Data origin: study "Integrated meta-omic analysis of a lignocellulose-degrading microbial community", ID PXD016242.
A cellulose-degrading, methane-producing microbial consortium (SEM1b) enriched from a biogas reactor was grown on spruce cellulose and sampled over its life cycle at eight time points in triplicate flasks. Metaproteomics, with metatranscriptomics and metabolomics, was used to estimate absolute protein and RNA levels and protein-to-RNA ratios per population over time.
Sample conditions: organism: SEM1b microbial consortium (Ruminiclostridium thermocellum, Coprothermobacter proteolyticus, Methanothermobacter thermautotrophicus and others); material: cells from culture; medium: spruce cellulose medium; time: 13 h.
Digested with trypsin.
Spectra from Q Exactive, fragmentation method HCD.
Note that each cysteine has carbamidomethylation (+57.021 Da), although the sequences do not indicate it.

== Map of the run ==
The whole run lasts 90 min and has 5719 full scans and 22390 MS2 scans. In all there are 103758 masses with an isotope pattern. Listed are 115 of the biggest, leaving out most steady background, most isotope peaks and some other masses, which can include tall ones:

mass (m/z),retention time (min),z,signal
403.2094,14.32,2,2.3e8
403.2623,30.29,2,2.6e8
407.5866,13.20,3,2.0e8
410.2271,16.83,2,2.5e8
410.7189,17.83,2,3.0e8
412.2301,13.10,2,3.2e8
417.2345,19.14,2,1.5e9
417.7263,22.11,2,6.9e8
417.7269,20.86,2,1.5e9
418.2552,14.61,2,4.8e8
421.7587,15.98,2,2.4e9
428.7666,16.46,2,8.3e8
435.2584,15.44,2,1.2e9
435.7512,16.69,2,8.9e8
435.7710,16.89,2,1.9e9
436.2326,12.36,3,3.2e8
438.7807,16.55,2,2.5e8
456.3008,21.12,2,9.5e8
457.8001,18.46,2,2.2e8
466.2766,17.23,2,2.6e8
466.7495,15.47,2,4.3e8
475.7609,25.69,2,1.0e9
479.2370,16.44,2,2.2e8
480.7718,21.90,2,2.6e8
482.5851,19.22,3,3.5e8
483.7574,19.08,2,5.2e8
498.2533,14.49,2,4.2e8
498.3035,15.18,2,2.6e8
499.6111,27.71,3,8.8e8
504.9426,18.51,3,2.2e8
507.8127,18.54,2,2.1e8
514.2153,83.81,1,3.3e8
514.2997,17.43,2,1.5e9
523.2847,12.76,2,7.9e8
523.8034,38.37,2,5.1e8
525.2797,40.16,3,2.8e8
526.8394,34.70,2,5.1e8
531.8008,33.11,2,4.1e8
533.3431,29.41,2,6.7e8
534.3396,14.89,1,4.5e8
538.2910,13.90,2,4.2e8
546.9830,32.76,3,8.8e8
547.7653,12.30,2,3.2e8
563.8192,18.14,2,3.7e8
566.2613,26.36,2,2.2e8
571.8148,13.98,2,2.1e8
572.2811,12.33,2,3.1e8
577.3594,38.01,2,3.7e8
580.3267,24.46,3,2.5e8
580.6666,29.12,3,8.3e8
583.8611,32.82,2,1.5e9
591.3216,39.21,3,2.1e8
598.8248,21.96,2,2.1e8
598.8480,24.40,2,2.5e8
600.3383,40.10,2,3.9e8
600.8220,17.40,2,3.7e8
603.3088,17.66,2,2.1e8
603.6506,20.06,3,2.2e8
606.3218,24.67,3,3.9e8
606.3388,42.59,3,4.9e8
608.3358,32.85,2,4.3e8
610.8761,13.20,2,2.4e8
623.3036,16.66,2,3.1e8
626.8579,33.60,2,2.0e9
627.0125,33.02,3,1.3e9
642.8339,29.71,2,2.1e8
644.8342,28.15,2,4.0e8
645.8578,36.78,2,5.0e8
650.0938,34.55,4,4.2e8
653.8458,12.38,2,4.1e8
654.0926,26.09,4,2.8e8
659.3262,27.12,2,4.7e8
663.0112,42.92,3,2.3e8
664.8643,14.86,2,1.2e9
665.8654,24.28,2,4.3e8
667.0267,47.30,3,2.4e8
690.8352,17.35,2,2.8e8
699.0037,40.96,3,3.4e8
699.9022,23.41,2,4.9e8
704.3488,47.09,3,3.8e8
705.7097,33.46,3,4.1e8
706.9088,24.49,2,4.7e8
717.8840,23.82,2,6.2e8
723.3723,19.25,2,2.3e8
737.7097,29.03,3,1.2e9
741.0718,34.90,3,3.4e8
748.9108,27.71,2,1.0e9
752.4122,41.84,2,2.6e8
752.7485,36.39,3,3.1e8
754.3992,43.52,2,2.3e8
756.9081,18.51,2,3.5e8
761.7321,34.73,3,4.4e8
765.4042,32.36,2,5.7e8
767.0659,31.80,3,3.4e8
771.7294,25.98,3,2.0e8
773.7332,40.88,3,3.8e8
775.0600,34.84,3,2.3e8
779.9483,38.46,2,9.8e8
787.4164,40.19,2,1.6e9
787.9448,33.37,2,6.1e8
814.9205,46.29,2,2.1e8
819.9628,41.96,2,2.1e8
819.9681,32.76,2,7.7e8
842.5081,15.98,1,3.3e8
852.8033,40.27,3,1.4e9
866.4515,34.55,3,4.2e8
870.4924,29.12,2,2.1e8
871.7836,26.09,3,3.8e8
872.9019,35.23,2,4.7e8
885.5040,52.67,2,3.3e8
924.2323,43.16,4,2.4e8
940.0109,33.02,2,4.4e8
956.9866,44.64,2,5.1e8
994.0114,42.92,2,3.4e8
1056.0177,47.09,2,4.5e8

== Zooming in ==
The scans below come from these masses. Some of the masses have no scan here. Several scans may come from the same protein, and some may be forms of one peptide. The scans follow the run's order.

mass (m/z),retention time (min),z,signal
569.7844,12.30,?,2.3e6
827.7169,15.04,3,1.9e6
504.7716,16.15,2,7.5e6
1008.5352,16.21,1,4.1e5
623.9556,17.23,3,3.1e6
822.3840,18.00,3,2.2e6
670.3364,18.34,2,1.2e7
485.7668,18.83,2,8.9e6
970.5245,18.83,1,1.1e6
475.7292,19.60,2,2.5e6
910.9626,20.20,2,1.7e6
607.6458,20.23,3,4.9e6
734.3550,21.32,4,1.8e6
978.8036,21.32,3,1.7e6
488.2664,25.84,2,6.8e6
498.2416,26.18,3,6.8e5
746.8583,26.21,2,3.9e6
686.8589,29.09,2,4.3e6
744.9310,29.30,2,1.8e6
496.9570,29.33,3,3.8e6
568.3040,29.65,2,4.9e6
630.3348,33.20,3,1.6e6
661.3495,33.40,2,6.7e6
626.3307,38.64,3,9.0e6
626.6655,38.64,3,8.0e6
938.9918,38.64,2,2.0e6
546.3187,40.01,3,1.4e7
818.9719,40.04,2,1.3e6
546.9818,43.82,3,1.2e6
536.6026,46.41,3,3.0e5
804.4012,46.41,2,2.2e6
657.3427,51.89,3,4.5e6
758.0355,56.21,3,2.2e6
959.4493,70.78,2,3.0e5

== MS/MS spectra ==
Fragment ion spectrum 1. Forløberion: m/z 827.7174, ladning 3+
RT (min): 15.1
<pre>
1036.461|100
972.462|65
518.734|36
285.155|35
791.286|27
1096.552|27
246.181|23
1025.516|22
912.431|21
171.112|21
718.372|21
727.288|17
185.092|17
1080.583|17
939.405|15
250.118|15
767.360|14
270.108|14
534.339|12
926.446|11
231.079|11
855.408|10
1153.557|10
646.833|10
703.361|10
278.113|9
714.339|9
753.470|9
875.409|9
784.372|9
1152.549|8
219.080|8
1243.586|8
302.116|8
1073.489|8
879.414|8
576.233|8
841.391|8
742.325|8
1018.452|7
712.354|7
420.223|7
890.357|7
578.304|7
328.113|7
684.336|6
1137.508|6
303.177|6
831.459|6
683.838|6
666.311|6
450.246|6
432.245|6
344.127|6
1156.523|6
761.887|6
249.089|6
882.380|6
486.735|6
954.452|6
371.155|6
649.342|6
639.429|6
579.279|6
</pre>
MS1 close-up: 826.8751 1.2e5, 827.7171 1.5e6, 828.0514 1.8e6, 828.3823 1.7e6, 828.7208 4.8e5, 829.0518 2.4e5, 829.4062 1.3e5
Rank 1: AVNYGAAHGALAM[Oxidation]TTPGDTSM[Oxidation]ADVK (99%)
Protein: PfkB domain protein (Cst_c08190, L7VMX6, Thermoclostridium stercorarium)
Peak labels: y10 1036.461, y10-CH4SO 972.462, y10++ 518.734, b3 285.155, b12 1096.552, y2 246.181, b11 1025.516, b10 912.431, b2 171.112, y9 939.405, int(NY-CO) 250.118, y7 767.360, int(PGD) 270.108, int(M[Oxidation]T-H2O) 231.079, y7-CH4SO 703.361, int(NY) 278.113, b15-H2O++ 714.339, y9-CH4SO 875.409, b8 784.372, int(AM[Oxidation]) 219.080, b13 1243.586, b9 841.391, y10-H2O 1018.452, y11 1137.508, y6 666.311, y4 432.245, int(M[Oxidation]T) 249.089, y8 882.380, y10-CH4SO++ 486.735, int(TPGD) 371.155, y5 579.279

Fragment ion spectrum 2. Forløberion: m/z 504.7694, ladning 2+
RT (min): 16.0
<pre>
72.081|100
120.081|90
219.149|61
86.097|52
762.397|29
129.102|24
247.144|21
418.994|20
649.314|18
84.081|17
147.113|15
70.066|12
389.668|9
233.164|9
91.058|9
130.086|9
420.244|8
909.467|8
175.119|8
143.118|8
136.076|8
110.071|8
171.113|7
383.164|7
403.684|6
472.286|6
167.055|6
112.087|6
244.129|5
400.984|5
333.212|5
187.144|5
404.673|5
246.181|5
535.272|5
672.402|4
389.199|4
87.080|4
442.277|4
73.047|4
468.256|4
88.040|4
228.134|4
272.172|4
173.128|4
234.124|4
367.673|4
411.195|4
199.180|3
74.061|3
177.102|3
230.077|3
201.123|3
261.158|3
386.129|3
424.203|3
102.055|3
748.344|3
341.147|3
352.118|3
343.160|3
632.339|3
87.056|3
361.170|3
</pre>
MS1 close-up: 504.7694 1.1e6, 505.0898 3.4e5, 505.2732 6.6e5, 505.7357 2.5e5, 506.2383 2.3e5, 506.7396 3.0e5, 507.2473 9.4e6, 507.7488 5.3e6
Rank 1: VFLNDSSVK (90%)
Protein: NADH-ubiquinone oxidoreductase chain 49kDa (Cthe_3020, A3DJT7, Acetivibrio thermocellus)
Peak labels: Imm-V 72.081, Imm-F 120.081, a2 219.149, Imm-L/I 86.097, y7 762.397, y1-H2O 129.102, b2 247.144, y6 649.314, Imm-K-NH3 84.081, y1 147.113, int(FL-CO) 233.164, y1-NH3 130.086, y4 420.244, y8 909.467, y3 333.212, y2 246.181, y5 535.272, Imm-D 88.040, int(LN) 228.134, int(ND) 230.077, int(FL) 261.158, int(LND) 343.160, Imm-N 87.056

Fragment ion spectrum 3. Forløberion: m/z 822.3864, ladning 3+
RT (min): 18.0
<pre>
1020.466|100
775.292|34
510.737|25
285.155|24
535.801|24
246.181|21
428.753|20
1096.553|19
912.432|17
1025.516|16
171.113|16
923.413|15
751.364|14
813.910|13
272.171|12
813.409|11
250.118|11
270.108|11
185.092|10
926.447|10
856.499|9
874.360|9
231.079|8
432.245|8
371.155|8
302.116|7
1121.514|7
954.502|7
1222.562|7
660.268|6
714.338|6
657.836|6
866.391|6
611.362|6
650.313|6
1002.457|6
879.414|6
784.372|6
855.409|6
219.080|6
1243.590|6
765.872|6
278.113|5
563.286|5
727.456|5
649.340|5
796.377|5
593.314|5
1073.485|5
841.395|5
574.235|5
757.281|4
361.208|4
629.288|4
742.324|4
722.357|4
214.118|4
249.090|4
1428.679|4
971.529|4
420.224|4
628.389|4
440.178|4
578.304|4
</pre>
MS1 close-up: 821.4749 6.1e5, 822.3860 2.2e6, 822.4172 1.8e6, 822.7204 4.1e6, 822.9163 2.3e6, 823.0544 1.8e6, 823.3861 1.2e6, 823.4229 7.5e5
Relative to scan 1, the neutral mass is about 15.99 Da lighter. Shared peaks include scan 1's b8, b9, b10, b11, b12, b13, y2 and y4. Moved by the same mass: that scan's y5 to 563.286, y6 to 650.313, y7 to 751.364, y8 to 866.391, y9 to 923.413.
Rank 1: AVNYGAAHGALAM[Oxidation]TTPGDTSMADVK (99%)
Protein: PfkB domain protein (Cst_c08190, L7VMX6, Thermoclostridium stercorarium)
Peak labels: y10 1020.466, y10++ 510.737, b3 285.155, y2 246.181, b12 1096.553, b10 912.432, b11 1025.516, b2 171.113, y9 923.413, y7 751.364, int(NY-CO) 250.118, int(PGD) 270.108, int(M[Oxidation]T-H2O) 231.079, y4 432.245, int(TPGD) 371.155, y11 1121.514, y12 1222.562, b15-H2O++ 714.338, y8 866.391, y6 650.313, y10-H2O 1002.457, b8 784.372, int(AM[Oxidation]) 219.080, b13 1243.590, int(NY) 278.113, y5 563.286, b9 841.395, y3 361.208, int(VN) 214.118, int(M[Oxidation]T) 249.090

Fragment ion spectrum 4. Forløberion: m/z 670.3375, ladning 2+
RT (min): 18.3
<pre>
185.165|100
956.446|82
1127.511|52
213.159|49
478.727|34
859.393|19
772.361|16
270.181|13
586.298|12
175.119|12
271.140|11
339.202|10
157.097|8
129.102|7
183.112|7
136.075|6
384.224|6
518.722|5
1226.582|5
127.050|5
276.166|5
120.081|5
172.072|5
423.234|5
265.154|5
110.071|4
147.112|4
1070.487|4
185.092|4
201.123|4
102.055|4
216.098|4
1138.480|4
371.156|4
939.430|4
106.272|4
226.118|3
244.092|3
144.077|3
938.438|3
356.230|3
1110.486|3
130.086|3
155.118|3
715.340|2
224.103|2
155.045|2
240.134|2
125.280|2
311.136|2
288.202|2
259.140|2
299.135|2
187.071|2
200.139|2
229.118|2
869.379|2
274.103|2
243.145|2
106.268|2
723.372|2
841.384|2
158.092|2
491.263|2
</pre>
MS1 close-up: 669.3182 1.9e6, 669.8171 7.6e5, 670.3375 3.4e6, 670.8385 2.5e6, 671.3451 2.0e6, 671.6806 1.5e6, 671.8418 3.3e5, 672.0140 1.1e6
Rank 1: IVGNPSGEYFTR (99%)
Protein: NADH-ubiquinone oxidoreductase chain 49kDa (Cthe_3020, A3DJT7, Acetivibrio thermocellus)
Peak labels: a2 185.165, y8 956.446, y10 1127.511, b2 213.159, y8++ 478.727, y7 859.393, y6 772.361, b3 270.181, y4 586.298, y1 175.119, int(VGN) 271.140, int(VG) 157.097, int(VG-CO) 129.102, Imm-Y 136.075, b4 384.224, y11 1226.582, y2 276.166, Imm-F 120.081, int(GN) 172.072, y3 423.234, y9 1070.487, int(PS) 185.092, Imm-E 102.055, int(PSGE) 371.156, int(GN-CO) 144.077, y8-H2O 938.438, a4 356.230, y10-NH3 1110.486, y5 715.340, int(YF) 311.136, y2-NH3 259.140, int(NPS) 299.135, int(GE) 187.071, int(SGE) 274.103, y7-H2O 841.384, y1-NH3 158.092

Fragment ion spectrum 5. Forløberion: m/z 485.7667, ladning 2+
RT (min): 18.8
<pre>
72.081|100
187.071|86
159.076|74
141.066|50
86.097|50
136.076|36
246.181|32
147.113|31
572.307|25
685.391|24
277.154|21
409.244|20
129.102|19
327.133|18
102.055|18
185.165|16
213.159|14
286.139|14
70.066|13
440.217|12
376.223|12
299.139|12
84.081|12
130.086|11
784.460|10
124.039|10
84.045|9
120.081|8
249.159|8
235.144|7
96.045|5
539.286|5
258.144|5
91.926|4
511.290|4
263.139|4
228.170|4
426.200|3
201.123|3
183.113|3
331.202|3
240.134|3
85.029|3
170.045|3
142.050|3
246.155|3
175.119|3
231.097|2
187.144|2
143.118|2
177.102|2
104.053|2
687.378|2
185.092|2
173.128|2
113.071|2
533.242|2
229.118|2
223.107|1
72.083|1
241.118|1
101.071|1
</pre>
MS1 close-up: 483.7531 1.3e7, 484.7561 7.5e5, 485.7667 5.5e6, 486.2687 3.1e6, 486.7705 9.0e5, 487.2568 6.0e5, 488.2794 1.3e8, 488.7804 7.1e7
Rank 1: GEVLYYVK (99%)
Protein: NADH-ubiquinone oxidoreductase chain 49kDa (Cthe_3020, A3DJT7, Acetivibrio thermocellus)
Peak labels: Imm-V 72.081, b2 187.071, a2 159.076, Imm-L/I 86.097, Imm-Y 136.076, y2 246.181, y1 147.113, y4 572.307, y5 685.391, int(LY) 277.154, y3 409.244, y1-H2O 129.102, int(YY) 327.133, Imm-E 102.055, int(VL-CO) 185.165, int(VL) 213.159, b3 286.139, int(LYY) 440.217, int(VLY) 376.223, int(YY-CO) 299.139, Imm-K-NH3 84.081, y1-NH3 130.086, y6 784.460, Imm-E-H2O 84.045, int(LY-CO) 249.159, int(YV-CO) 235.144, int(VLYY) 539.286, a3 258.144, int(YV) 263.139, y2-H2O 228.170, int(YYV) 426.200, int(EV-CO) 201.123, int(EV) 229.118

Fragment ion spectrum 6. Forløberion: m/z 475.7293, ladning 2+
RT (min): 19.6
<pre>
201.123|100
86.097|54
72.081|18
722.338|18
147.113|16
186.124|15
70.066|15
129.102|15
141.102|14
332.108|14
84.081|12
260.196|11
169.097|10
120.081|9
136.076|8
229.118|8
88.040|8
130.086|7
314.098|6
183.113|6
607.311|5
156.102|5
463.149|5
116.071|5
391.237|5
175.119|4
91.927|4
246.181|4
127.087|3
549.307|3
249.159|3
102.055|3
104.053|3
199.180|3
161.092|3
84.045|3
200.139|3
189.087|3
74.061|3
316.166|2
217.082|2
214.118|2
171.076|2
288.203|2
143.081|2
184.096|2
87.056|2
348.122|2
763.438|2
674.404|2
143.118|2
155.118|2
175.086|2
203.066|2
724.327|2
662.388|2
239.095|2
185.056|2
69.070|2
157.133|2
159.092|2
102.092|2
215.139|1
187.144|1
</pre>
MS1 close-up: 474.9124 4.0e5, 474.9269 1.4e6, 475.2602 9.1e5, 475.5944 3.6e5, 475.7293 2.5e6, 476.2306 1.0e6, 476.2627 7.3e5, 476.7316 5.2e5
Rank 1: DIDSEMLK (75%)
Protein: NADH-ubiquinone oxidoreductase chain 49kDa (Cthe_3020, A3DJT7, Acetivibrio thermocellus), if the peptide is right
Peak labels: a2 201.123, Imm-L/I 86.097, y6 722.338, y1 147.113, y1-H2O 129.102, int(DSE) 332.108, Imm-K-NH3 84.081, y2 260.196, b2 229.118, a1 88.040, y1-NH3 130.086, int(DSE-H2O) 314.098, y5 607.311, int(DSEM) 463.149, y3 391.237, Imm-E 102.055, Imm-M 104.053, Imm-E-H2O 84.045, int(SE-CO) 189.087, int(SE) 217.082, int(SEM) 348.122, int(DS) 203.066, int(DS-H2O) 185.056

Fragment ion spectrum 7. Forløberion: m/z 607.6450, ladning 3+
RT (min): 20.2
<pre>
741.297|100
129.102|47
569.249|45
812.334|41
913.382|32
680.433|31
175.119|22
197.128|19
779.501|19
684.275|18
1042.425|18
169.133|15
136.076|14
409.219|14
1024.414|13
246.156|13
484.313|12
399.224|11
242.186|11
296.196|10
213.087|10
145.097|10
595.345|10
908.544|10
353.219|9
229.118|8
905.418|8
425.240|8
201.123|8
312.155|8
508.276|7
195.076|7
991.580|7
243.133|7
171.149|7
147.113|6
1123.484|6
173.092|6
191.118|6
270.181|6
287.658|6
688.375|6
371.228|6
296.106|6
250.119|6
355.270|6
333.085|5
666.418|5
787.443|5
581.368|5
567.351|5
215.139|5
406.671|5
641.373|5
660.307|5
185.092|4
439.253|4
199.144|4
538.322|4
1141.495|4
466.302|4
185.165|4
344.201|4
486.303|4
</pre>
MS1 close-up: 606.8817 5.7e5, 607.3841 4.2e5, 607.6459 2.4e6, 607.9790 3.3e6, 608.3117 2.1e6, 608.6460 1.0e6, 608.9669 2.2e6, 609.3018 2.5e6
Rank 1: LKIEPVVETAGDCYAR (99%)
Protein: NADH-ubiquinone oxidoreductase chain 49kDa (Cthe_3020, A3DJT7, Acetivibrio thermocellus)
Peak labels: y6 741.297, y4 569.249, y7 812.334, y8 913.382, b6 680.433, y1 175.119, int(PV) 197.128, b7 779.501, y5 684.275, y9 1042.425, b3-H2O++ 169.133, Imm-Y 136.076, y3 409.219, y9-H2O 1024.414, y2 246.156, b4 484.313, b2 242.186, int(PVV) 296.196, int(TA-CO) 145.097, b8 908.544, int(KIE-H2O) 353.219, int(VE) 229.118, int(EPVV) 425.240, int(VE-CO) 201.123, b9-H2O 991.580, int(IE) 243.133, int(VV-CO) 171.149, y10-H2O 1123.484, int(TA) 173.092, int(KIE) 371.228, b3 355.270, int(GDC) 333.085, b5 581.368, int(IE-CO) 215.139, y7++ 406.671, y12-H2O++ 660.307, int(IEPV) 439.253, int(VV) 199.144, y10 1141.495, b4-H2O 466.302

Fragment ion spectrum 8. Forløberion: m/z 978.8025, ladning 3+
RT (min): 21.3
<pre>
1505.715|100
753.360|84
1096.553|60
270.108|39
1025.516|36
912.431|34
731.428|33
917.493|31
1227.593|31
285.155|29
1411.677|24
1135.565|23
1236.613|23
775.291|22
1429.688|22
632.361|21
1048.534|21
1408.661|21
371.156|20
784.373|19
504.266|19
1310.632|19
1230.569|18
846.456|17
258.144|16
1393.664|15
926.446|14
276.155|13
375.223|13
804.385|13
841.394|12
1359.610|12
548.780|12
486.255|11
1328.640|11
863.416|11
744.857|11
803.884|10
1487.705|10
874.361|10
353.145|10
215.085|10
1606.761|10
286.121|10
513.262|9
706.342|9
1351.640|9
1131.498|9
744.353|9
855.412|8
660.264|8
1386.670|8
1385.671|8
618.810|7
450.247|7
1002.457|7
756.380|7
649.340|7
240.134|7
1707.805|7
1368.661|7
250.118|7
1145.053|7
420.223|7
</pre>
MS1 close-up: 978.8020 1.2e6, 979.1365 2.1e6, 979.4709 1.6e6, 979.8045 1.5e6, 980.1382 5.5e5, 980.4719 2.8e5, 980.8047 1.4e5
Relative to scan 1, this peptide measures about 453.26 Da heavier. Shared peaks include scan 1's b3, b8, b9, b10, b11 and b12.
Rank 1: AVNYGAAHGALAMTTPGDTSMADVKEVEK (99%)
Protein: PfkB domain protein (Cst_c08190, L7VMX6, Thermoclostridium stercorarium)
Peak labels: y14 1505.715, y14++ 753.360, b12 1096.553, int(PGD) 270.108, b11 1025.516, b10 912.431, y6 731.428, y8 917.493, b13 1227.593, b3 285.155, b15-H2O 1411.677, y10 1135.565, y11 1236.613, b15 1429.688, y5 632.361, y9 1048.534, y13 1408.661, int(TPGD) 371.156, b8 784.373, y4 504.266, b14-H2O 1310.632, y7 846.456, y2-H2O 258.144, y2 276.155, y3 375.223, y15++ iso1 804.385, b9 841.394, b12++ 548.780, y4-H2O 486.255, b14 1328.640, y14-H2O++ iso1 744.857, y15++ 803.884, y14-H2O 1487.705, y15 1606.761, b11++ 513.262, b15-H2O++ 706.342, y12 1351.640, y14-H2O++ 744.353, y11++ 618.810, y8-H2O++ 450.247, a8 756.380, y16 1707.805

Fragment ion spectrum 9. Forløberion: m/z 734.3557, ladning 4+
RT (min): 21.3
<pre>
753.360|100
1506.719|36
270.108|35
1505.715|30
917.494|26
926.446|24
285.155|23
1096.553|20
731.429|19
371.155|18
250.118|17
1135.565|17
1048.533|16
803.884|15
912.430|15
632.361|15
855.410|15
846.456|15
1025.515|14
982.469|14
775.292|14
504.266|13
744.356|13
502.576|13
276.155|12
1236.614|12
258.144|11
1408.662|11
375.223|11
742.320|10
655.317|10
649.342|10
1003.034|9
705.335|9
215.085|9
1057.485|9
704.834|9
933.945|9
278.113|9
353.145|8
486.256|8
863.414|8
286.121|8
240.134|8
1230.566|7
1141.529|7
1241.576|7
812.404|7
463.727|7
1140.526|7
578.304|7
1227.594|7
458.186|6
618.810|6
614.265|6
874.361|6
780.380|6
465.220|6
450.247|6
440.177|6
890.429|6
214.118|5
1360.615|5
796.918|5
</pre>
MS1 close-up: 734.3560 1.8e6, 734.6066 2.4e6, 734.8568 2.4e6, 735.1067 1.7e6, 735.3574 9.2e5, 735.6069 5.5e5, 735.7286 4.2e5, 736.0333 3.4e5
Same neutral mass as scan 8, in a different charge state and at about the same time. Recurring here: scan 8's y9, y10, y11, y11++, y13, y14, y14++ and y15++.
Rank 1: AVNYGAAHGALAMTTPGDTSMADVKEVEK (99%)
Protein: PfkB domain protein (Cst_c08190, L7VMX6, Thermoclostridium stercorarium)
Peak labels: y14++ 753.360, y14 iso1 1506.719, int(PGD) 270.108, y14 1505.715, y8 917.494, b3 285.155, b12 1096.553, y6 731.429, int(TPGD) 371.155, int(NY-CO) 250.118, y10 1135.565, y9 1048.533, y15++ 803.884, b10 912.430, y5 632.361, y7 846.456, b11 1025.515, y4 504.266, y14-H2O++ 744.356, y14+++ 502.576, y2 276.155, y11 1236.614, y2-H2O 258.144, y13 1408.662, y3 375.223, y13++ iso1 705.335, y13++ 704.834, int(NY) 278.113, y4-H2O 486.256, b13 1227.594, int(PGDTS) 458.186, y11++ 618.810, y8-H2O++ 450.247, int(VN) 214.118

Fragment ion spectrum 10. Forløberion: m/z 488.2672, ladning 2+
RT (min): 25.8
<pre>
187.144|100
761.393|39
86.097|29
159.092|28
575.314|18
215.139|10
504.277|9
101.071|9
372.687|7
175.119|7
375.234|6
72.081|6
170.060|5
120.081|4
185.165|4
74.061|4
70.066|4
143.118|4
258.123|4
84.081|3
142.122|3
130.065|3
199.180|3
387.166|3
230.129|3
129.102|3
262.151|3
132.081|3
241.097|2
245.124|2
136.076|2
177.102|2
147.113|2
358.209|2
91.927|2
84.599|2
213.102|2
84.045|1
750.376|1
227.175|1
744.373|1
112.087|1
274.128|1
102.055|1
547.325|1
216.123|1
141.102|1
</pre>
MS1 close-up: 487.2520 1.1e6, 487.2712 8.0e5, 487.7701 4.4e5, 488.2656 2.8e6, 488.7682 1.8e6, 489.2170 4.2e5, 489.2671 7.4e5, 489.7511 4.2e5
Rank 1: TIWAELSR (99%)
Protein: NADH-ubiquinone oxidoreductase chain 49kDa (Cthe_3020, A3DJT7, Acetivibrio thermocellus)
Peak labels: a2 187.144, y6 761.393, Imm-L/I 86.097, Imm-W 159.092, y5 575.314, b2 215.139, y4 504.277, y6-NH3++ 372.687, y1 175.119, y3 375.234, a1 74.061, int(WA) 258.123, int(WAE) 387.166, int(WA-CO) 230.129, y2 262.151, y2-NH3 245.124, y3-NH3 358.209, Imm-E-H2O 84.045, y6-NH3 744.373, Imm-R-NH3 112.087, Imm-E 102.055

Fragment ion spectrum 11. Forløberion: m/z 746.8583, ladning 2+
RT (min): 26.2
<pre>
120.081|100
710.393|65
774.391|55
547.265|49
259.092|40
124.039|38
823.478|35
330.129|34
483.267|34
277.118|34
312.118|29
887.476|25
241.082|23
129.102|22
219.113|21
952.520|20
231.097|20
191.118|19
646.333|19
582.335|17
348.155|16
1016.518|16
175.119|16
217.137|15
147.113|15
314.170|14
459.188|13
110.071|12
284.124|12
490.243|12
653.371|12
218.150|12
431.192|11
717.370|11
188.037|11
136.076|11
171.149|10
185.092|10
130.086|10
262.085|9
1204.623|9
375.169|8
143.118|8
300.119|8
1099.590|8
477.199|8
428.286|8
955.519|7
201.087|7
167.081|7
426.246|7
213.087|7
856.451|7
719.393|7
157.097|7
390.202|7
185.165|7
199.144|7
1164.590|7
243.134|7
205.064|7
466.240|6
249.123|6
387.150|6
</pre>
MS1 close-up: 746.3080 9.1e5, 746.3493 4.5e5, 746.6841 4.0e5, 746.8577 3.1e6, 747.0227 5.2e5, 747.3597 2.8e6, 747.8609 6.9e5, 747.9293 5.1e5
Rank 1: EEAFELGAVGPM[Oxidation]AR (99%)
Protein: NADH-ubiquinone oxidoreductase chain 49kDa (Cthe_3020, A3DJT7, Acetivibrio thermocellus)
Peak labels: Imm-F 120.081, y8-CH4SO 710.393, y8 774.391, y5 547.265, b2 259.092, y9-CH4SO 823.478, b3 330.129, y5-CH4SO 483.267, int(FE) 277.118, b3-H2O 312.118, y9 887.476, b2-H2O 241.082, int(VG-CO) 129.102, int(AF) 219.113, y10-CH4SO 952.520, a2 231.097, int(AF-CO) 191.118, y6 646.333, y6-CH4SO 582.335, int(EAF) 348.155, y10 1016.518, y1 175.119, b4-H2O 459.188, y4 490.243, y7-CH4SO 653.371, y7 717.370, y11-CH4SO 1099.590, b4 477.199, int(EA) 201.087, y4-CH4SO 426.246, int(VG) 157.097, int(FEL) 390.202, int(EL) 243.134, int(FE-CO) 249.123

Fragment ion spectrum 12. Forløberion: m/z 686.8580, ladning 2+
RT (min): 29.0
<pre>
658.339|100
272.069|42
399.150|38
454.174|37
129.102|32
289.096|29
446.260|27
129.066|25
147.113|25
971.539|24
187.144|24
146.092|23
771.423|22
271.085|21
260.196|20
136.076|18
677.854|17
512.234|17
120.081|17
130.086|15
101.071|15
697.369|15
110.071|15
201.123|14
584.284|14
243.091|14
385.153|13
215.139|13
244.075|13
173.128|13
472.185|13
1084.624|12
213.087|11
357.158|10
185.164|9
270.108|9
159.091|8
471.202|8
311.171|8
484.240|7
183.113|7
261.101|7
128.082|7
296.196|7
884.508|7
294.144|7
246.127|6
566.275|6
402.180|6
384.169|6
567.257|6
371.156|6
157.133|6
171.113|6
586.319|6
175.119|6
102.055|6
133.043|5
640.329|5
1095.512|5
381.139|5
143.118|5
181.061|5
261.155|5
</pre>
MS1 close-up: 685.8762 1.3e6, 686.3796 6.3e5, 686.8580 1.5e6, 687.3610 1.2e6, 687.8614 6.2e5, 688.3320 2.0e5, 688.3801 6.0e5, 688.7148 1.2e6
Rank 1: QCISLIPDGEIK (99%)
Protein: NADH-ubiquinone oxidoreductase chain 49kDa (Cthe_3020, A3DJT7, Acetivibrio thermocellus)
Peak labels: y6 658.339, b2-NH3 272.069, int(PDGE) 399.150, y1-H2O 129.102, b2 289.096, y4 446.260, y1 147.113, y9 971.539, y7 771.423, b2-H2O 271.085, y2 260.196, parent-H2O++ 677.854, int(PDGEI) 512.234, y1-NH3 130.086, a1 101.071, b6-H2O 697.369, int(IS) 201.123, b5-H2O 584.284, b3-NH3 385.153, int(IS-CO) 173.128, b4-NH3 472.185, y10 1084.624, int(PD) 213.087, int(PDG) 270.108, b4-H2O 471.202, int(IS-H2O) 183.113, a2 261.101, y8 884.508, b3 402.180, b3-H2O 384.169, Imm-E 102.055, Imm-C(cam) 133.043, y6-H2O 640.329, b10-H2O 1095.512

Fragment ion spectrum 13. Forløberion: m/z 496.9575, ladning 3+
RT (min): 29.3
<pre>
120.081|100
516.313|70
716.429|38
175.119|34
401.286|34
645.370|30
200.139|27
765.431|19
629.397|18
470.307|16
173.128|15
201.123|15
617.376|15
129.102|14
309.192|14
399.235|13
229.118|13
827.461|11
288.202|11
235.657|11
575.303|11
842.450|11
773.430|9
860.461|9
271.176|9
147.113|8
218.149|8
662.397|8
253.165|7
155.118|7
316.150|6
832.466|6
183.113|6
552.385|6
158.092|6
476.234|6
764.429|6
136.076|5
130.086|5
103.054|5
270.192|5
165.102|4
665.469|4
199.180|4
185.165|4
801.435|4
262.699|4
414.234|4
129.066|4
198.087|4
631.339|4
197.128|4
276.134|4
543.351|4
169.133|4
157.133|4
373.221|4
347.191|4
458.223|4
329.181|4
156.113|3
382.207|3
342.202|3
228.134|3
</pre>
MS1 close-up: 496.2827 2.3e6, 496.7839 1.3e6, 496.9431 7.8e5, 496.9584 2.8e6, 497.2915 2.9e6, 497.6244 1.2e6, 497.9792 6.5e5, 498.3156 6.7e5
Rank 1: IREVFQSIDLIR (99%)
Protein: NADH-ubiquinone oxidoreductase chain 49kDa (Cthe_3020, A3DJT7, Acetivibrio thermocellus)
Peak labels: Imm-F 120.081, y4 516.313, y6 716.429, y1 175.119, y3 401.286, b5 645.370, y5 629.397, int(SI-CO) 173.128, int(SI) 201.123, a5 617.376, b3 399.235, int(EV) 229.118, y7-NH3 827.461, y2 288.202, b7-H2O 842.450, b6 773.430, b7 860.461, y2-NH3 271.176, b2-NH3 253.165, int(SID) 316.150, a7 832.466, int(SI-H2O) 183.113, y1-NH3 158.092, b2 270.192, y7-NH3++ 414.234, int(FQ) 276.134, int(QSI) 329.181, b3-NH3 382.207, int(IDL) 342.202
Probably co-isolated: KTLSLEEIVEEAK/3 at m/z 496.94, with y1 147.113, y2 218.149, y3 347.191, y4 476.234, b5 543.351, y5 575.303, b7 801.435

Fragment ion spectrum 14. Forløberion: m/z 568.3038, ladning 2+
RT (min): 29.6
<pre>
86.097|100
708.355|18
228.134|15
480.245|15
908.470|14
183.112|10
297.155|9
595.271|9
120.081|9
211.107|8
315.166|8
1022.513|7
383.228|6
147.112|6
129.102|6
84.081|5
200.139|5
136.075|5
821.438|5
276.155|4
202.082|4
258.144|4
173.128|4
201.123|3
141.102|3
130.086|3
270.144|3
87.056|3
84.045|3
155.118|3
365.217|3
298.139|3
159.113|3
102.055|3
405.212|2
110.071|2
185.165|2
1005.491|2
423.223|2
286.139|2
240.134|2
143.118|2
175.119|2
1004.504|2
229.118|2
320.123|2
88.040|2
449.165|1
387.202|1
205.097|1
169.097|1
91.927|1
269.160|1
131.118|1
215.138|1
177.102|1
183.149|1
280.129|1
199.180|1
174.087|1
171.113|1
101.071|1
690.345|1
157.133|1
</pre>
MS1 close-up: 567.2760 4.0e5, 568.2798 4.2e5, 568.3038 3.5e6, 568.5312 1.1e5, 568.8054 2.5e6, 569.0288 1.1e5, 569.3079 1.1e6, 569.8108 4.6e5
Rank 1: INSILDGFEK (99%)
Protein: NADH-ubiquinone oxidoreductase chain 49kDa (Cthe_3020, A3DJT7, Acetivibrio thermocellus)
Peak labels: Imm-L/I 86.097, y6 708.355, b2 228.134, y4 480.245, y8 908.470, int(SI-H2O) 183.112, b3-H2O 297.155, y5 595.271, Imm-F 120.081, b2-NH3 211.107, b3 315.166, y9 1022.513, y1 147.112, y1-H2O 129.102, Imm-K-NH3 84.081, a2 200.139, y7 821.438, y2 276.155, int(NS) 202.082, y2-H2O 258.144, int(SI-CO) 173.128, int(SI) 201.123, y1-NH3 130.086, Imm-N 87.056, Imm-E-H2O 84.045, y5++ 298.139, Imm-E 102.055, y3-H2O 405.212, y9-NH3 1005.491, y3 423.223, int(LDG) 286.139, y9-H2O 1004.504, int(LD) 229.118, int(DGF) 320.123, Imm-D 88.040, int(DGFE) 449.165, int(GF) 205.097, int(GF-CO) 177.102, int(NS-CO) 174.087, y6-H2O 690.345

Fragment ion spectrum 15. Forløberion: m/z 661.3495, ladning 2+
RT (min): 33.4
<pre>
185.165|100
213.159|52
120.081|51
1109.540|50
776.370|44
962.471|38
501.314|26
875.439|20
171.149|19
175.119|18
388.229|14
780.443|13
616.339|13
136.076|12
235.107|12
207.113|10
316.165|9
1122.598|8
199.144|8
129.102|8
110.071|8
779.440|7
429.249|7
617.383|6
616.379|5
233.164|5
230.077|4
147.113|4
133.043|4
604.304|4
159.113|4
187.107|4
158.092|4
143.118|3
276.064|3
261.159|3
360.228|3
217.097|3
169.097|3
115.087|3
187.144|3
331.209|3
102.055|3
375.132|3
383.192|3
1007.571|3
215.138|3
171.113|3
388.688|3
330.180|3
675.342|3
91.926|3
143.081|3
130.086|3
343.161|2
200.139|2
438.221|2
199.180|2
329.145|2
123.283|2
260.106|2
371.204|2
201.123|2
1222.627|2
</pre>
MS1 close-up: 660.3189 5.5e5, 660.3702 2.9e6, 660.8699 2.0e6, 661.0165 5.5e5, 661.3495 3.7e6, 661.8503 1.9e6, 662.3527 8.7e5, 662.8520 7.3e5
Rank 1: VIFSVCDIGGVR (99%)
Protein: NADH-ubiquinone oxidoreductase chain 49kDa (Cthe_3020, A3DJT7, Acetivibrio thermocellus)
Peak labels: a2 185.165, b2 213.159, Imm-F 120.081, y10 1109.540, y7 776.370, y9 962.471, y5 501.314, y8 875.439, y1 175.119, y4 388.229, y6 616.339, int(FS) 235.107, int(FS-CO) 207.113, b4-H2O 429.249, int(IF-CO) 233.164, Imm-C(cam) 133.043, int(SV-CO) 159.113, int(SV) 187.107, y1-NH3 158.092, int(IG-CO) 143.118, int(CD) 276.064, int(IF) 261.159, b3 360.228, int(FS-H2O) 217.097, int(SV-H2O) 169.097, y3 331.209, int(VCD) 375.132, int(IG) 171.113, y7++ 388.688, int(DIGG) 343.161, y8++ 438.221, int(VC) 260.106, y4-NH3 371.204, y11 1222.627

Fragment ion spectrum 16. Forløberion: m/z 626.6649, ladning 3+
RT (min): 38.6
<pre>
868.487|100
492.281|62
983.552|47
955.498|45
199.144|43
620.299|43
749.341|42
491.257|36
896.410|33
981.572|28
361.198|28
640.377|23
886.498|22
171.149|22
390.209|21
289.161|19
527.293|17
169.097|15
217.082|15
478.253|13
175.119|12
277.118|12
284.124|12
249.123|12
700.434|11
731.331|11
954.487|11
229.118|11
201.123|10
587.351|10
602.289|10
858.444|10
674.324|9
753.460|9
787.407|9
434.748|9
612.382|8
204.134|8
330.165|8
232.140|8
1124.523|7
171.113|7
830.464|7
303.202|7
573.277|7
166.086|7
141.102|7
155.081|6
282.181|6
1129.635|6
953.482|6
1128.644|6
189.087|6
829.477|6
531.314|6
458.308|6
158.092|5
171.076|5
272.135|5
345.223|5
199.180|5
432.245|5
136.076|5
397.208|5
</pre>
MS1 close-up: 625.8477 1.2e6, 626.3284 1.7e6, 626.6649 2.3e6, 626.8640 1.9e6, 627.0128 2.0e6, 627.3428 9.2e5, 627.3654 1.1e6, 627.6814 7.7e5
Rank 1: LREQILDIFEETTGGR picked at isotope +1 (99%)
Protein: NADH-ubiquinone oxidoreductase chain 49kDa (Cthe_3020, A3DJT7, Acetivibrio thermocellus)
Peak labels: b7 868.487, y6 620.299, y7 749.341, y5 491.257, y8 896.410, b8 981.572, b5 640.377, y4 390.209, y3 289.161, b4 527.293, y1 175.119, int(FE) 277.118, int(FE-CO) 249.123, y7-H2O 731.331, int(LD) 229.118, int(LD-CO) 201.123, y6-H2O 602.289, b6 753.460, b7++ 434.748, a5 612.382, y2 232.140, y10 1124.523, b9 1128.644, y1-NH3 158.092, y3-NH3 272.135

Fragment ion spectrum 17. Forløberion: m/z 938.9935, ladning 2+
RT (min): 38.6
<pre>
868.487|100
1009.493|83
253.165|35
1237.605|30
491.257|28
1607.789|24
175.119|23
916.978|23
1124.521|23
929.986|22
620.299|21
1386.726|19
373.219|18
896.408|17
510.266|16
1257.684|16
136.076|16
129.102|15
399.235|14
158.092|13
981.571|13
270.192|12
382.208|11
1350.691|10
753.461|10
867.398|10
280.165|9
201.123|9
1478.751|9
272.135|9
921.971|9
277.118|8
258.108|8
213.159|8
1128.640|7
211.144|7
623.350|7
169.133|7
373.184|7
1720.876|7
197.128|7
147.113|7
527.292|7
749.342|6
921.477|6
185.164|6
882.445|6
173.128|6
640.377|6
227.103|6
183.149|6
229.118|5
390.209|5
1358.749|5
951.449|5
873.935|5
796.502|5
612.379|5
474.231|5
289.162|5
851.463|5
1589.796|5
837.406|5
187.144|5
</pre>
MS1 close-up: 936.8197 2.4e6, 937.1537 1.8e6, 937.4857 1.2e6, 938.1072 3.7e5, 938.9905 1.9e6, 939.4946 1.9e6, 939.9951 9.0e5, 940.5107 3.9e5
Rank 1: LREQILDIFEETTGGR (99%)
Protein: NADH-ubiquinone oxidoreductase chain 49kDa (Cthe_3020, A3DJT7, Acetivibrio thermocellus)
Peak labels: b7 868.487, y9 1009.493, b2-NH3 253.165, y11 1237.605, y5 491.257, y14 1607.789, y1 175.119, y10 1124.521, parent-H2O++ 929.986, y6 620.299, b11 1386.726, y8 896.408, b4-NH3 510.266, b10 1257.684, b3 399.235, y1-NH3 158.092, b8 981.571, b2 270.192, b3-NH3 382.208, y12 1350.691, b6 753.461, int(LD-CO) 201.123, y13 1478.751, y3-NH3 272.135, int(FE) 277.118, int(EQ) 258.108, b9 1128.640, b5-NH3 623.350, y4-NH3 373.184, b4 527.292, y7 749.342, y15++ 882.445, b5 640.377, int(LD) 229.118, y4 390.209, y15-NH3++ 873.935, a5 612.379, y5-NH3 474.231, y3 289.162, b7-NH3 851.463

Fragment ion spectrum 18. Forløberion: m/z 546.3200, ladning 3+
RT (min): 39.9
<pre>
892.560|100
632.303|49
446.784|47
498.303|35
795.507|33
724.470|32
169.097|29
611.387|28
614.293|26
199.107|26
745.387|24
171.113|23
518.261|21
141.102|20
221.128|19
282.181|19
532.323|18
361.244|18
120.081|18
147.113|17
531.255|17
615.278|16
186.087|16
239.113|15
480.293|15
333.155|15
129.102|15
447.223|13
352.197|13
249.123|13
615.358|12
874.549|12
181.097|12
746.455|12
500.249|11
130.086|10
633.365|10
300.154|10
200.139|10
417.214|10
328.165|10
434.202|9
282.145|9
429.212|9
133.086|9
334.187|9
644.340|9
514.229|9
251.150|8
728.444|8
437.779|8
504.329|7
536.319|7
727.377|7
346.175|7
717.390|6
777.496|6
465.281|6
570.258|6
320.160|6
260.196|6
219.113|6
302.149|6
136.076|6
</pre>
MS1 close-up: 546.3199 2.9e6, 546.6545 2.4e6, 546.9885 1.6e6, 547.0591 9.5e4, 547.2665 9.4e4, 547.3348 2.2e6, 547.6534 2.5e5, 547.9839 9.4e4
Rank 1: TPTFANIPALLHTLK (90%) or PTTFANIPALLHTLK (5%)
The peaks leave doubt about the order of one residue pair.
Protein: NADH-ubiquinone oxidoreductase chain 49kDa (Cthe_3020, A3DJT7, Acetivibrio thermocellus)
Peak labels (best match): y8 892.560, b6 632.303, y8++ 446.784, y4 498.303, y7 795.507, y6 724.470, int(PA) 169.097, y5 611.387, b6-H2O 614.293, b2 199.107, b7 745.387, a2 171.113, b5 518.261, int(PA-CO) 141.102, int(TF-CO) 221.128, int(IPA) 282.181, int(PALLH) 532.323, y3 361.244, Imm-F 120.081, y1 147.113, int(PTFAN) 531.255, b6-NH3 615.278, int(AN) 186.087, int(HT) 239.113, y4-H2O 480.293, int(FAN) 333.155, y1-H2O 129.102, b4 447.223, int(LHT) 352.197, int(TF) 249.123, y8-H2O 874.549, b2-H2O 181.097, b5-H2O 500.249, y1-NH3 130.086, b3 300.154, int(PTFA) 417.214, int(PTF-H2O) 328.165, int(TFAN) 434.202, b3-H2O 282.145, b4-H2O 429.212, int(LHT-H2O) 334.187, int(PTFANI) 644.340, int(LH) 251.150, y8-H2O++ 437.779, b7-H2O 727.377, int(PTF) 346.175, a7 717.390, y7-H2O 777.496, int(LLHT) 465.281, int(TFA) 320.160, y2 260.196, int(FA) 219.113, int(TFA-H2O) 302.149

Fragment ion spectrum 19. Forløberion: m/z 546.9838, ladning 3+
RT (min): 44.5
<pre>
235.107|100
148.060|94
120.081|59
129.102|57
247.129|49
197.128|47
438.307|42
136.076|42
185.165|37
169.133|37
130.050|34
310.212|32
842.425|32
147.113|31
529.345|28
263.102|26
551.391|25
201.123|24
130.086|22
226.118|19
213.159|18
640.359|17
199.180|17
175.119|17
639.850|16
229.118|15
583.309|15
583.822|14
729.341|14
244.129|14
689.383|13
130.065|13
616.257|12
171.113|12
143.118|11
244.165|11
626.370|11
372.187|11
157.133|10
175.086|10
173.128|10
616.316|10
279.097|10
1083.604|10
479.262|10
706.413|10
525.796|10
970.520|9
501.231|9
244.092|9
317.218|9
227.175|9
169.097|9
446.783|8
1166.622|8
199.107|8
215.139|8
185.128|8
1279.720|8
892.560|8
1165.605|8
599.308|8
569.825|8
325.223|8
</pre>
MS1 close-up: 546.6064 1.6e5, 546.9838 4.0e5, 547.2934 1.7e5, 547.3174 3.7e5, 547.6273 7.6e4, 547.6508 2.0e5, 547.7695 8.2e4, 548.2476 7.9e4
Rank 1: TPTFAN[Deamidated]IPALLHTLK picked at isotope +1 (40%) or TPTFANIPALLHTLK picked at isotope +2 (5%)
Either deamidation, or the instrument picked a heavier isotope.
Protein: NADH-ubiquinone oxidoreductase chain 49kDa (Cthe_3020, A3DJT7, Acetivibrio thermocellus), if the peptide is right
Peak labels (best match): Imm-F 120.081, y1-H2O 129.102, y1 147.113, y1-NH3 130.086, b7-NH3 729.341, b6-NH3 616.257, a2 171.113, y8++ 446.783, b2 199.107, y8 892.560

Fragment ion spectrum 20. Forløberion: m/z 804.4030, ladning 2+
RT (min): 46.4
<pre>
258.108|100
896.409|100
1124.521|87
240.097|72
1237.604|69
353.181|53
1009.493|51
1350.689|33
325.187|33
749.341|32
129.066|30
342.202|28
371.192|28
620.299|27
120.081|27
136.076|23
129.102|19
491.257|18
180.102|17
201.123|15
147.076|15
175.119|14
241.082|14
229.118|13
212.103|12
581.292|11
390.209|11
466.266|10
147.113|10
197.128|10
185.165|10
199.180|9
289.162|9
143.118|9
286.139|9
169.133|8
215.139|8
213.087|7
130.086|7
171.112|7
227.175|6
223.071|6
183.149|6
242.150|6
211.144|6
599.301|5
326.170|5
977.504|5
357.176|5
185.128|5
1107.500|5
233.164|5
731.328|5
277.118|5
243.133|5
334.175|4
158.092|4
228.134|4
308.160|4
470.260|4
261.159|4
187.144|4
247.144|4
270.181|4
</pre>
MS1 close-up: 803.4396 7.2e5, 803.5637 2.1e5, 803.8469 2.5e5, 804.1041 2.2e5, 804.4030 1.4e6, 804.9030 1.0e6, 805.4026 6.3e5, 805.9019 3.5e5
Against scan 17, the neutral mass is about 269.18 Da lighter. Shared peaks include that scan's y5, y6, y7, y8, y9, y10, y11 and y12. Shifted by that mass: that scan's b4 to 258.108 (b2 here), b5 to 371.192 (b3 here), b7 to 599.301 (b5 here).
Rank 1: EQILDIFEETTGGR (99%)
Protein: NADH-ubiquinone oxidoreductase chain 49kDa (Cthe_3020, A3DJT7, Acetivibrio thermocellus)
Peak labels: b2 258.108, y8 896.409, y10 1124.521, b2-H2O 240.097, y11 1237.604, b3-H2O 353.181, y9 1009.493, y12 1350.689, y7 749.341, int(ILD) 342.202, b3 371.192, y6 620.299, Imm-F 120.081, y5 491.257, int(LD-CO) 201.123, y1 175.119, b2-NH3 241.082, int(LD) 229.118, b5-H2O 581.292, y4 390.209, b4-H2O 466.266, int(IL-CO) 199.180, y3 289.162, int(IL) 227.175, int(QI) 242.150, b5 599.301, y10-NH3 1107.500, int(IF-CO) 233.164, y7-H2O 731.328, int(FE) 277.118, y1-NH3 158.092, int(QILD) 470.260, int(IF) 261.159

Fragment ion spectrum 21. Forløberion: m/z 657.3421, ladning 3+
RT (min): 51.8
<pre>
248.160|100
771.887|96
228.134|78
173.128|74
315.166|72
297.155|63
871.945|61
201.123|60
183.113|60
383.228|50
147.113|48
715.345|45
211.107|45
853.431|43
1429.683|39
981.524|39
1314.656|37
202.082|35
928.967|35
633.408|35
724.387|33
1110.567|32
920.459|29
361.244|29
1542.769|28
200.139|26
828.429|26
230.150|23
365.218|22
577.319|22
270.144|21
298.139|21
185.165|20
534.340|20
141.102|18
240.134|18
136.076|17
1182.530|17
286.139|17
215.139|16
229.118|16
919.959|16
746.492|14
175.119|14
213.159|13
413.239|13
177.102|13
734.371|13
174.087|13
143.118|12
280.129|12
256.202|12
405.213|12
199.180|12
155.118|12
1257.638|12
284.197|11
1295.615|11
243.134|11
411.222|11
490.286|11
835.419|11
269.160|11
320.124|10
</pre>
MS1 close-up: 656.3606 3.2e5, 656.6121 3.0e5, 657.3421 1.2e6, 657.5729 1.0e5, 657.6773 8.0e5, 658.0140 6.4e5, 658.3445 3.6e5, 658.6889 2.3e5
Against scan 14, the neutral mass is about 834.41 Da heavier. Recurring here: that scan's b2, b3 and y1. Moved by the same mass, divided by the ion's charge: that scan's y2 to 1110.567 (y9 here), y3 to 1257.638 (y10 here), y4 to 1314.656 (y11 here), y5 to 1429.683 (y12 here), y5++ to 715.345 (y12++ here).
Rank 1: INSILDGFEKEFSEITK (99%)
Protein: NADH-ubiquinone oxidoreductase chain 49kDa (Cthe_3020, A3DJT7, Acetivibrio thermocellus)
Peak labels: y2 248.160, y13++ 771.887, b2 228.134, int(SI-CO) 173.128, b3 315.166, b3-H2O 297.155, y15++ 871.945, int(SI) 201.123, int(SI-H2O) 183.113, y1 147.113, y12++ 715.345, b2-NH3 211.107, y7 853.431, y12 1429.683, y8 981.524, y11 1314.656, int(NS) 202.082, y16++ 928.967, y6 724.387, y9 1110.567, y16-NH3++ 920.459, y3 361.244, y13 1542.769, a2 200.139, y14++ 828.429, y2-H2O 230.150, y5 577.319, b3-NH3 298.139, int(LDG) 286.139, int(IT) 215.139, int(LD) 229.118, y16-H2O++ 919.959, int(NS-CO) 174.087, int(FEK) 405.213, y10 1257.638, int(EI) 243.134, b4-NH3 411.222, y4 490.286, y7-H2O 835.419, int(DGF) 320.124

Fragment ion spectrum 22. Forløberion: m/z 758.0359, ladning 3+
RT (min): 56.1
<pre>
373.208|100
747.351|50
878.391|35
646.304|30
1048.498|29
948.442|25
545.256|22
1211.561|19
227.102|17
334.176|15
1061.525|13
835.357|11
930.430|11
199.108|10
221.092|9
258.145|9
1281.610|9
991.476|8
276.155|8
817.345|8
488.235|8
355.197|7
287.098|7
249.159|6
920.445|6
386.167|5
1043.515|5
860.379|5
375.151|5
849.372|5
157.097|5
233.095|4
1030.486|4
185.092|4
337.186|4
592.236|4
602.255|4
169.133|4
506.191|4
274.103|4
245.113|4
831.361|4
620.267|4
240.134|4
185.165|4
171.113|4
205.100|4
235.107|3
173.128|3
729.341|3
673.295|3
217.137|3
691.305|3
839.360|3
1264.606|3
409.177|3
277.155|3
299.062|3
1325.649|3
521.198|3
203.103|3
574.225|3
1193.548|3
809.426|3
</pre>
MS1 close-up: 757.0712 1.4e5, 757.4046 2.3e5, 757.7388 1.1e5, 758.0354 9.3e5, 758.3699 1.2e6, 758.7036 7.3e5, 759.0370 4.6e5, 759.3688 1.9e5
Rank 1: VGGGDSFASGLIYGLMTTGDPEK (99%)
Protein: PfkB domain protein (Cst_c08190, L7VMX6, Thermoclostridium stercorarium)
Peak labels: y3 373.208, y7 747.351, y8 878.391, y6 646.304, y10 1048.498, b11 948.442, y5 545.256, y11 1211.561, int(PE) 227.102, int(IYG) 334.176, b12 1061.525, b10 835.357, b11-H2O 930.430, int(PE-CO) 199.108, int(YG) 221.092, y2-H2O 258.145, b14 1281.610, y9 991.476, y2 276.155, b10-H2O 817.345, y4 488.235, y3-H2O 355.197, int(GGGD) 287.098, int(IY-CO) 249.159, a11 920.445, b5 386.167, b12-H2O 1043.515, y8-H2O 860.379, int(TTGD) 375.151, b2 157.097, int(MT) 233.095, y10-H2O 1030.486, int(TT-H2O) 185.092, b7-H2O 602.255, int(TGD) 274.103, b7 620.267, int(GL) 171.113, int(MT-CO) 205.100, int(SF) 235.107, y7-H2O 729.341, b8-H2O 673.295, b8 691.305, int(IY) 277.155, int(TT) 203.103, y11-H2O 1193.548

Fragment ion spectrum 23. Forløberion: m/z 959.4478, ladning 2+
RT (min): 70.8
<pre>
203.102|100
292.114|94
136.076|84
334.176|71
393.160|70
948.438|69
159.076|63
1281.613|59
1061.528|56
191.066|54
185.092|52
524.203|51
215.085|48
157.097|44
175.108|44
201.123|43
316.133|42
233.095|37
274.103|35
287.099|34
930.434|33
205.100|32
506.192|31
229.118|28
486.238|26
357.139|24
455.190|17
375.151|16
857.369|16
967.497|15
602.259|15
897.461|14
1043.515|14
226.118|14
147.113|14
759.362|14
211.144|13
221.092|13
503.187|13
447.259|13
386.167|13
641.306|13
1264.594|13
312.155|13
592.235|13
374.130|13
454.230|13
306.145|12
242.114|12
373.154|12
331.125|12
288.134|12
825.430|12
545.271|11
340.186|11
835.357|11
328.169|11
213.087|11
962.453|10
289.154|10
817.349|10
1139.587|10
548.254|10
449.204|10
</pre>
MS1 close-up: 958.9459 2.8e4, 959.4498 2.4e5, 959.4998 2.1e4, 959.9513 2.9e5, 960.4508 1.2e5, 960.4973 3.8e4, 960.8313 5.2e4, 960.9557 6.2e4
Compared with scan 22, the neutral mass is about 354.20 Da lighter. The peaks in common include scan 22's b2, b5, b10, b11, b12 and b14. Shifted by that mass: scan 22's y11 to 857.369 (y8 here).
Rank 1: VGGGDSFASGLIYGLMTTGD (99%)
Protein: PfkB domain protein (Cst_c08190, L7VMX6, Thermoclostridium stercorarium)
Peak labels: int(TT) 203.102, y3 292.114, Imm-Y 136.076, int(IYG) 334.176, y4 393.160, b11 948.438, int(AS) 159.076, b14 1281.613, b12 1061.528, y2 191.066, int(TT-H2O) 185.092, y5 524.203, int(MT-H2O) 215.085, b2 157.097, int(TT-CO) 175.108, int(MT) 233.095, y3-H2O 274.103, int(GGGD) 287.099, b11-H2O 930.434, int(MT-CO) 205.100, y5-H2O 506.192, b6-H2O 455.190, y4-H2O 375.151, y8 857.369, b7-H2O 602.259, b12-H2O 1043.515, int(YG) 221.092, int(GLIY) 447.259, b5 386.167, int(SFA) 306.145, int(SFA-H2O) 288.134, b10 835.357, b10-H2O 817.349

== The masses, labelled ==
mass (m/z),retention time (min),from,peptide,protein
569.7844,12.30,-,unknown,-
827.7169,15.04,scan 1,AVNYGAAHGALAM[Oxidation]TTPGDTSM[Oxidation]ADVK,PfkB domain protein (L7VMX6)
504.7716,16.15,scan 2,VFLNDSSVK,NADH-ubiquinone oxidoreductase chain 49kDa (A3DJT7)
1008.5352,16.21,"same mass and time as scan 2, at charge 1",VFLNDSSVK,NADH-ubiquinone oxidoreductase chain 49kDa (A3DJT7)
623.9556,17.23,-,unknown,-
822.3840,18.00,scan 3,AVNYGAAHGALAM[Oxidation]TTPGDTSMADVK,PfkB domain protein (L7VMX6)
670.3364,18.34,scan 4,IVGNPSGEYFTR,NADH-ubiquinone oxidoreductase chain 49kDa (A3DJT7)
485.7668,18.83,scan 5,GEVLYYVK,NADH-ubiquinone oxidoreductase chain 49kDa (A3DJT7)
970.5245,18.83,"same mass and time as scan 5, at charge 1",GEVLYYVK,NADH-ubiquinone oxidoreductase chain 49kDa (A3DJT7)
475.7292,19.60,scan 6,DIDSEMLK (uncertain),"NADH-ubiquinone oxidoreductase chain 49kDa (A3DJT7), if the peptide is right"
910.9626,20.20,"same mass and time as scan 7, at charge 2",LKIEPVVETAGDCYAR,NADH-ubiquinone oxidoreductase chain 49kDa (A3DJT7)
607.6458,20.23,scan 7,LKIEPVVETAGDCYAR,NADH-ubiquinone oxidoreductase chain 49kDa (A3DJT7)
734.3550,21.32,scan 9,AVNYGAAHGALAMTTPGDTSMADVKEVEK,PfkB domain protein (L7VMX6)
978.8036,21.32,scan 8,AVNYGAAHGALAMTTPGDTSMADVKEVEK,PfkB domain protein (L7VMX6)
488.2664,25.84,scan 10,TIWAELSR,NADH-ubiquinone oxidoreductase chain 49kDa (A3DJT7)
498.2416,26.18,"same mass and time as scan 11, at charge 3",EEAFELGAVGPM[Oxidation]AR,NADH-ubiquinone oxidoreductase chain 49kDa (A3DJT7)
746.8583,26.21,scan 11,EEAFELGAVGPM[Oxidation]AR,NADH-ubiquinone oxidoreductase chain 49kDa (A3DJT7)
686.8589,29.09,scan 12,QCISLIPDGEIK,NADH-ubiquinone oxidoreductase chain 49kDa (A3DJT7)
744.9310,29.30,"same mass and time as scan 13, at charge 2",IREVFQSIDLIR,NADH-ubiquinone oxidoreductase chain 49kDa (A3DJT7)
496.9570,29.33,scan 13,IREVFQSIDLIR,NADH-ubiquinone oxidoreductase chain 49kDa (A3DJT7)
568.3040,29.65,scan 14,INSILDGFEK,NADH-ubiquinone oxidoreductase chain 49kDa (A3DJT7)
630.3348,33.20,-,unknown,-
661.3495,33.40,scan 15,VIFSVCDIGGVR,NADH-ubiquinone oxidoreductase chain 49kDa (A3DJT7)
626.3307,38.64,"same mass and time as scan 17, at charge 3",LREQILDIFEETTGGR,NADH-ubiquinone oxidoreductase chain 49kDa (A3DJT7)
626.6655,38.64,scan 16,LREQILDIFEETTGGR picked at isotope +1,NADH-ubiquinone oxidoreductase chain 49kDa (A3DJT7)
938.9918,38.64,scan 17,LREQILDIFEETTGGR,NADH-ubiquinone oxidoreductase chain 49kDa (A3DJT7)
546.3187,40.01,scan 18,TPTFANIPALLHTLK,NADH-ubiquinone oxidoreductase chain 49kDa (A3DJT7)
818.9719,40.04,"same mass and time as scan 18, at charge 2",TPTFANIPALLHTLK,NADH-ubiquinone oxidoreductase chain 49kDa (A3DJT7)
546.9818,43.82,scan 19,TPTFAN[Deamidated]IPALLHTLK picked at isotope +1 (only a guess),"NADH-ubiquinone oxidoreductase chain 49kDa (A3DJT7), if the peptide is right"
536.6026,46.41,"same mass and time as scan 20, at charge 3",EQILDIFEETTGGR,NADH-ubiquinone oxidoreductase chain 49kDa (A3DJT7)
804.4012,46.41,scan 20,EQILDIFEETTGGR,NADH-ubiquinone oxidoreductase chain 49kDa (A3DJT7)
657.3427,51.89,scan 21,INSILDGFEKEFSEITK,NADH-ubiquinone oxidoreductase chain 49kDa (A3DJT7)
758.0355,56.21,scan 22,VGGGDSFASGLIYGLMTTGDPEK,PfkB domain protein (L7VMX6)
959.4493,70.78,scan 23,VGGGDSFASGLIYGLMTTGD,PfkB domain protein (L7VMX6)

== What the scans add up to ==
- Scans 1, 3, 8, 9, 22 and 23: 4 peptides of PfkB domain protein (Cst_c08190, L7VMX6, Thermoclostridium stercorarium). These scans cover residues 304-355 of its 366 residues.
- Scans 2, 4, 5, 7, 10, 11, 12, 13, 14, 15, 16, 17, 18, 20 and 21: 14 peptides of NADH-ubiquinone oxidoreductase chain 49kDa (Cthe_3020, A3DJT7, Acetivibrio thermocellus). These scans cover residues 97-104, 131-158, 169-194, 206-219, 238-253, 258-281, 284-295, 301-308 and 322-336 of its 359 residues. Scans 6 and 19 may belong here too.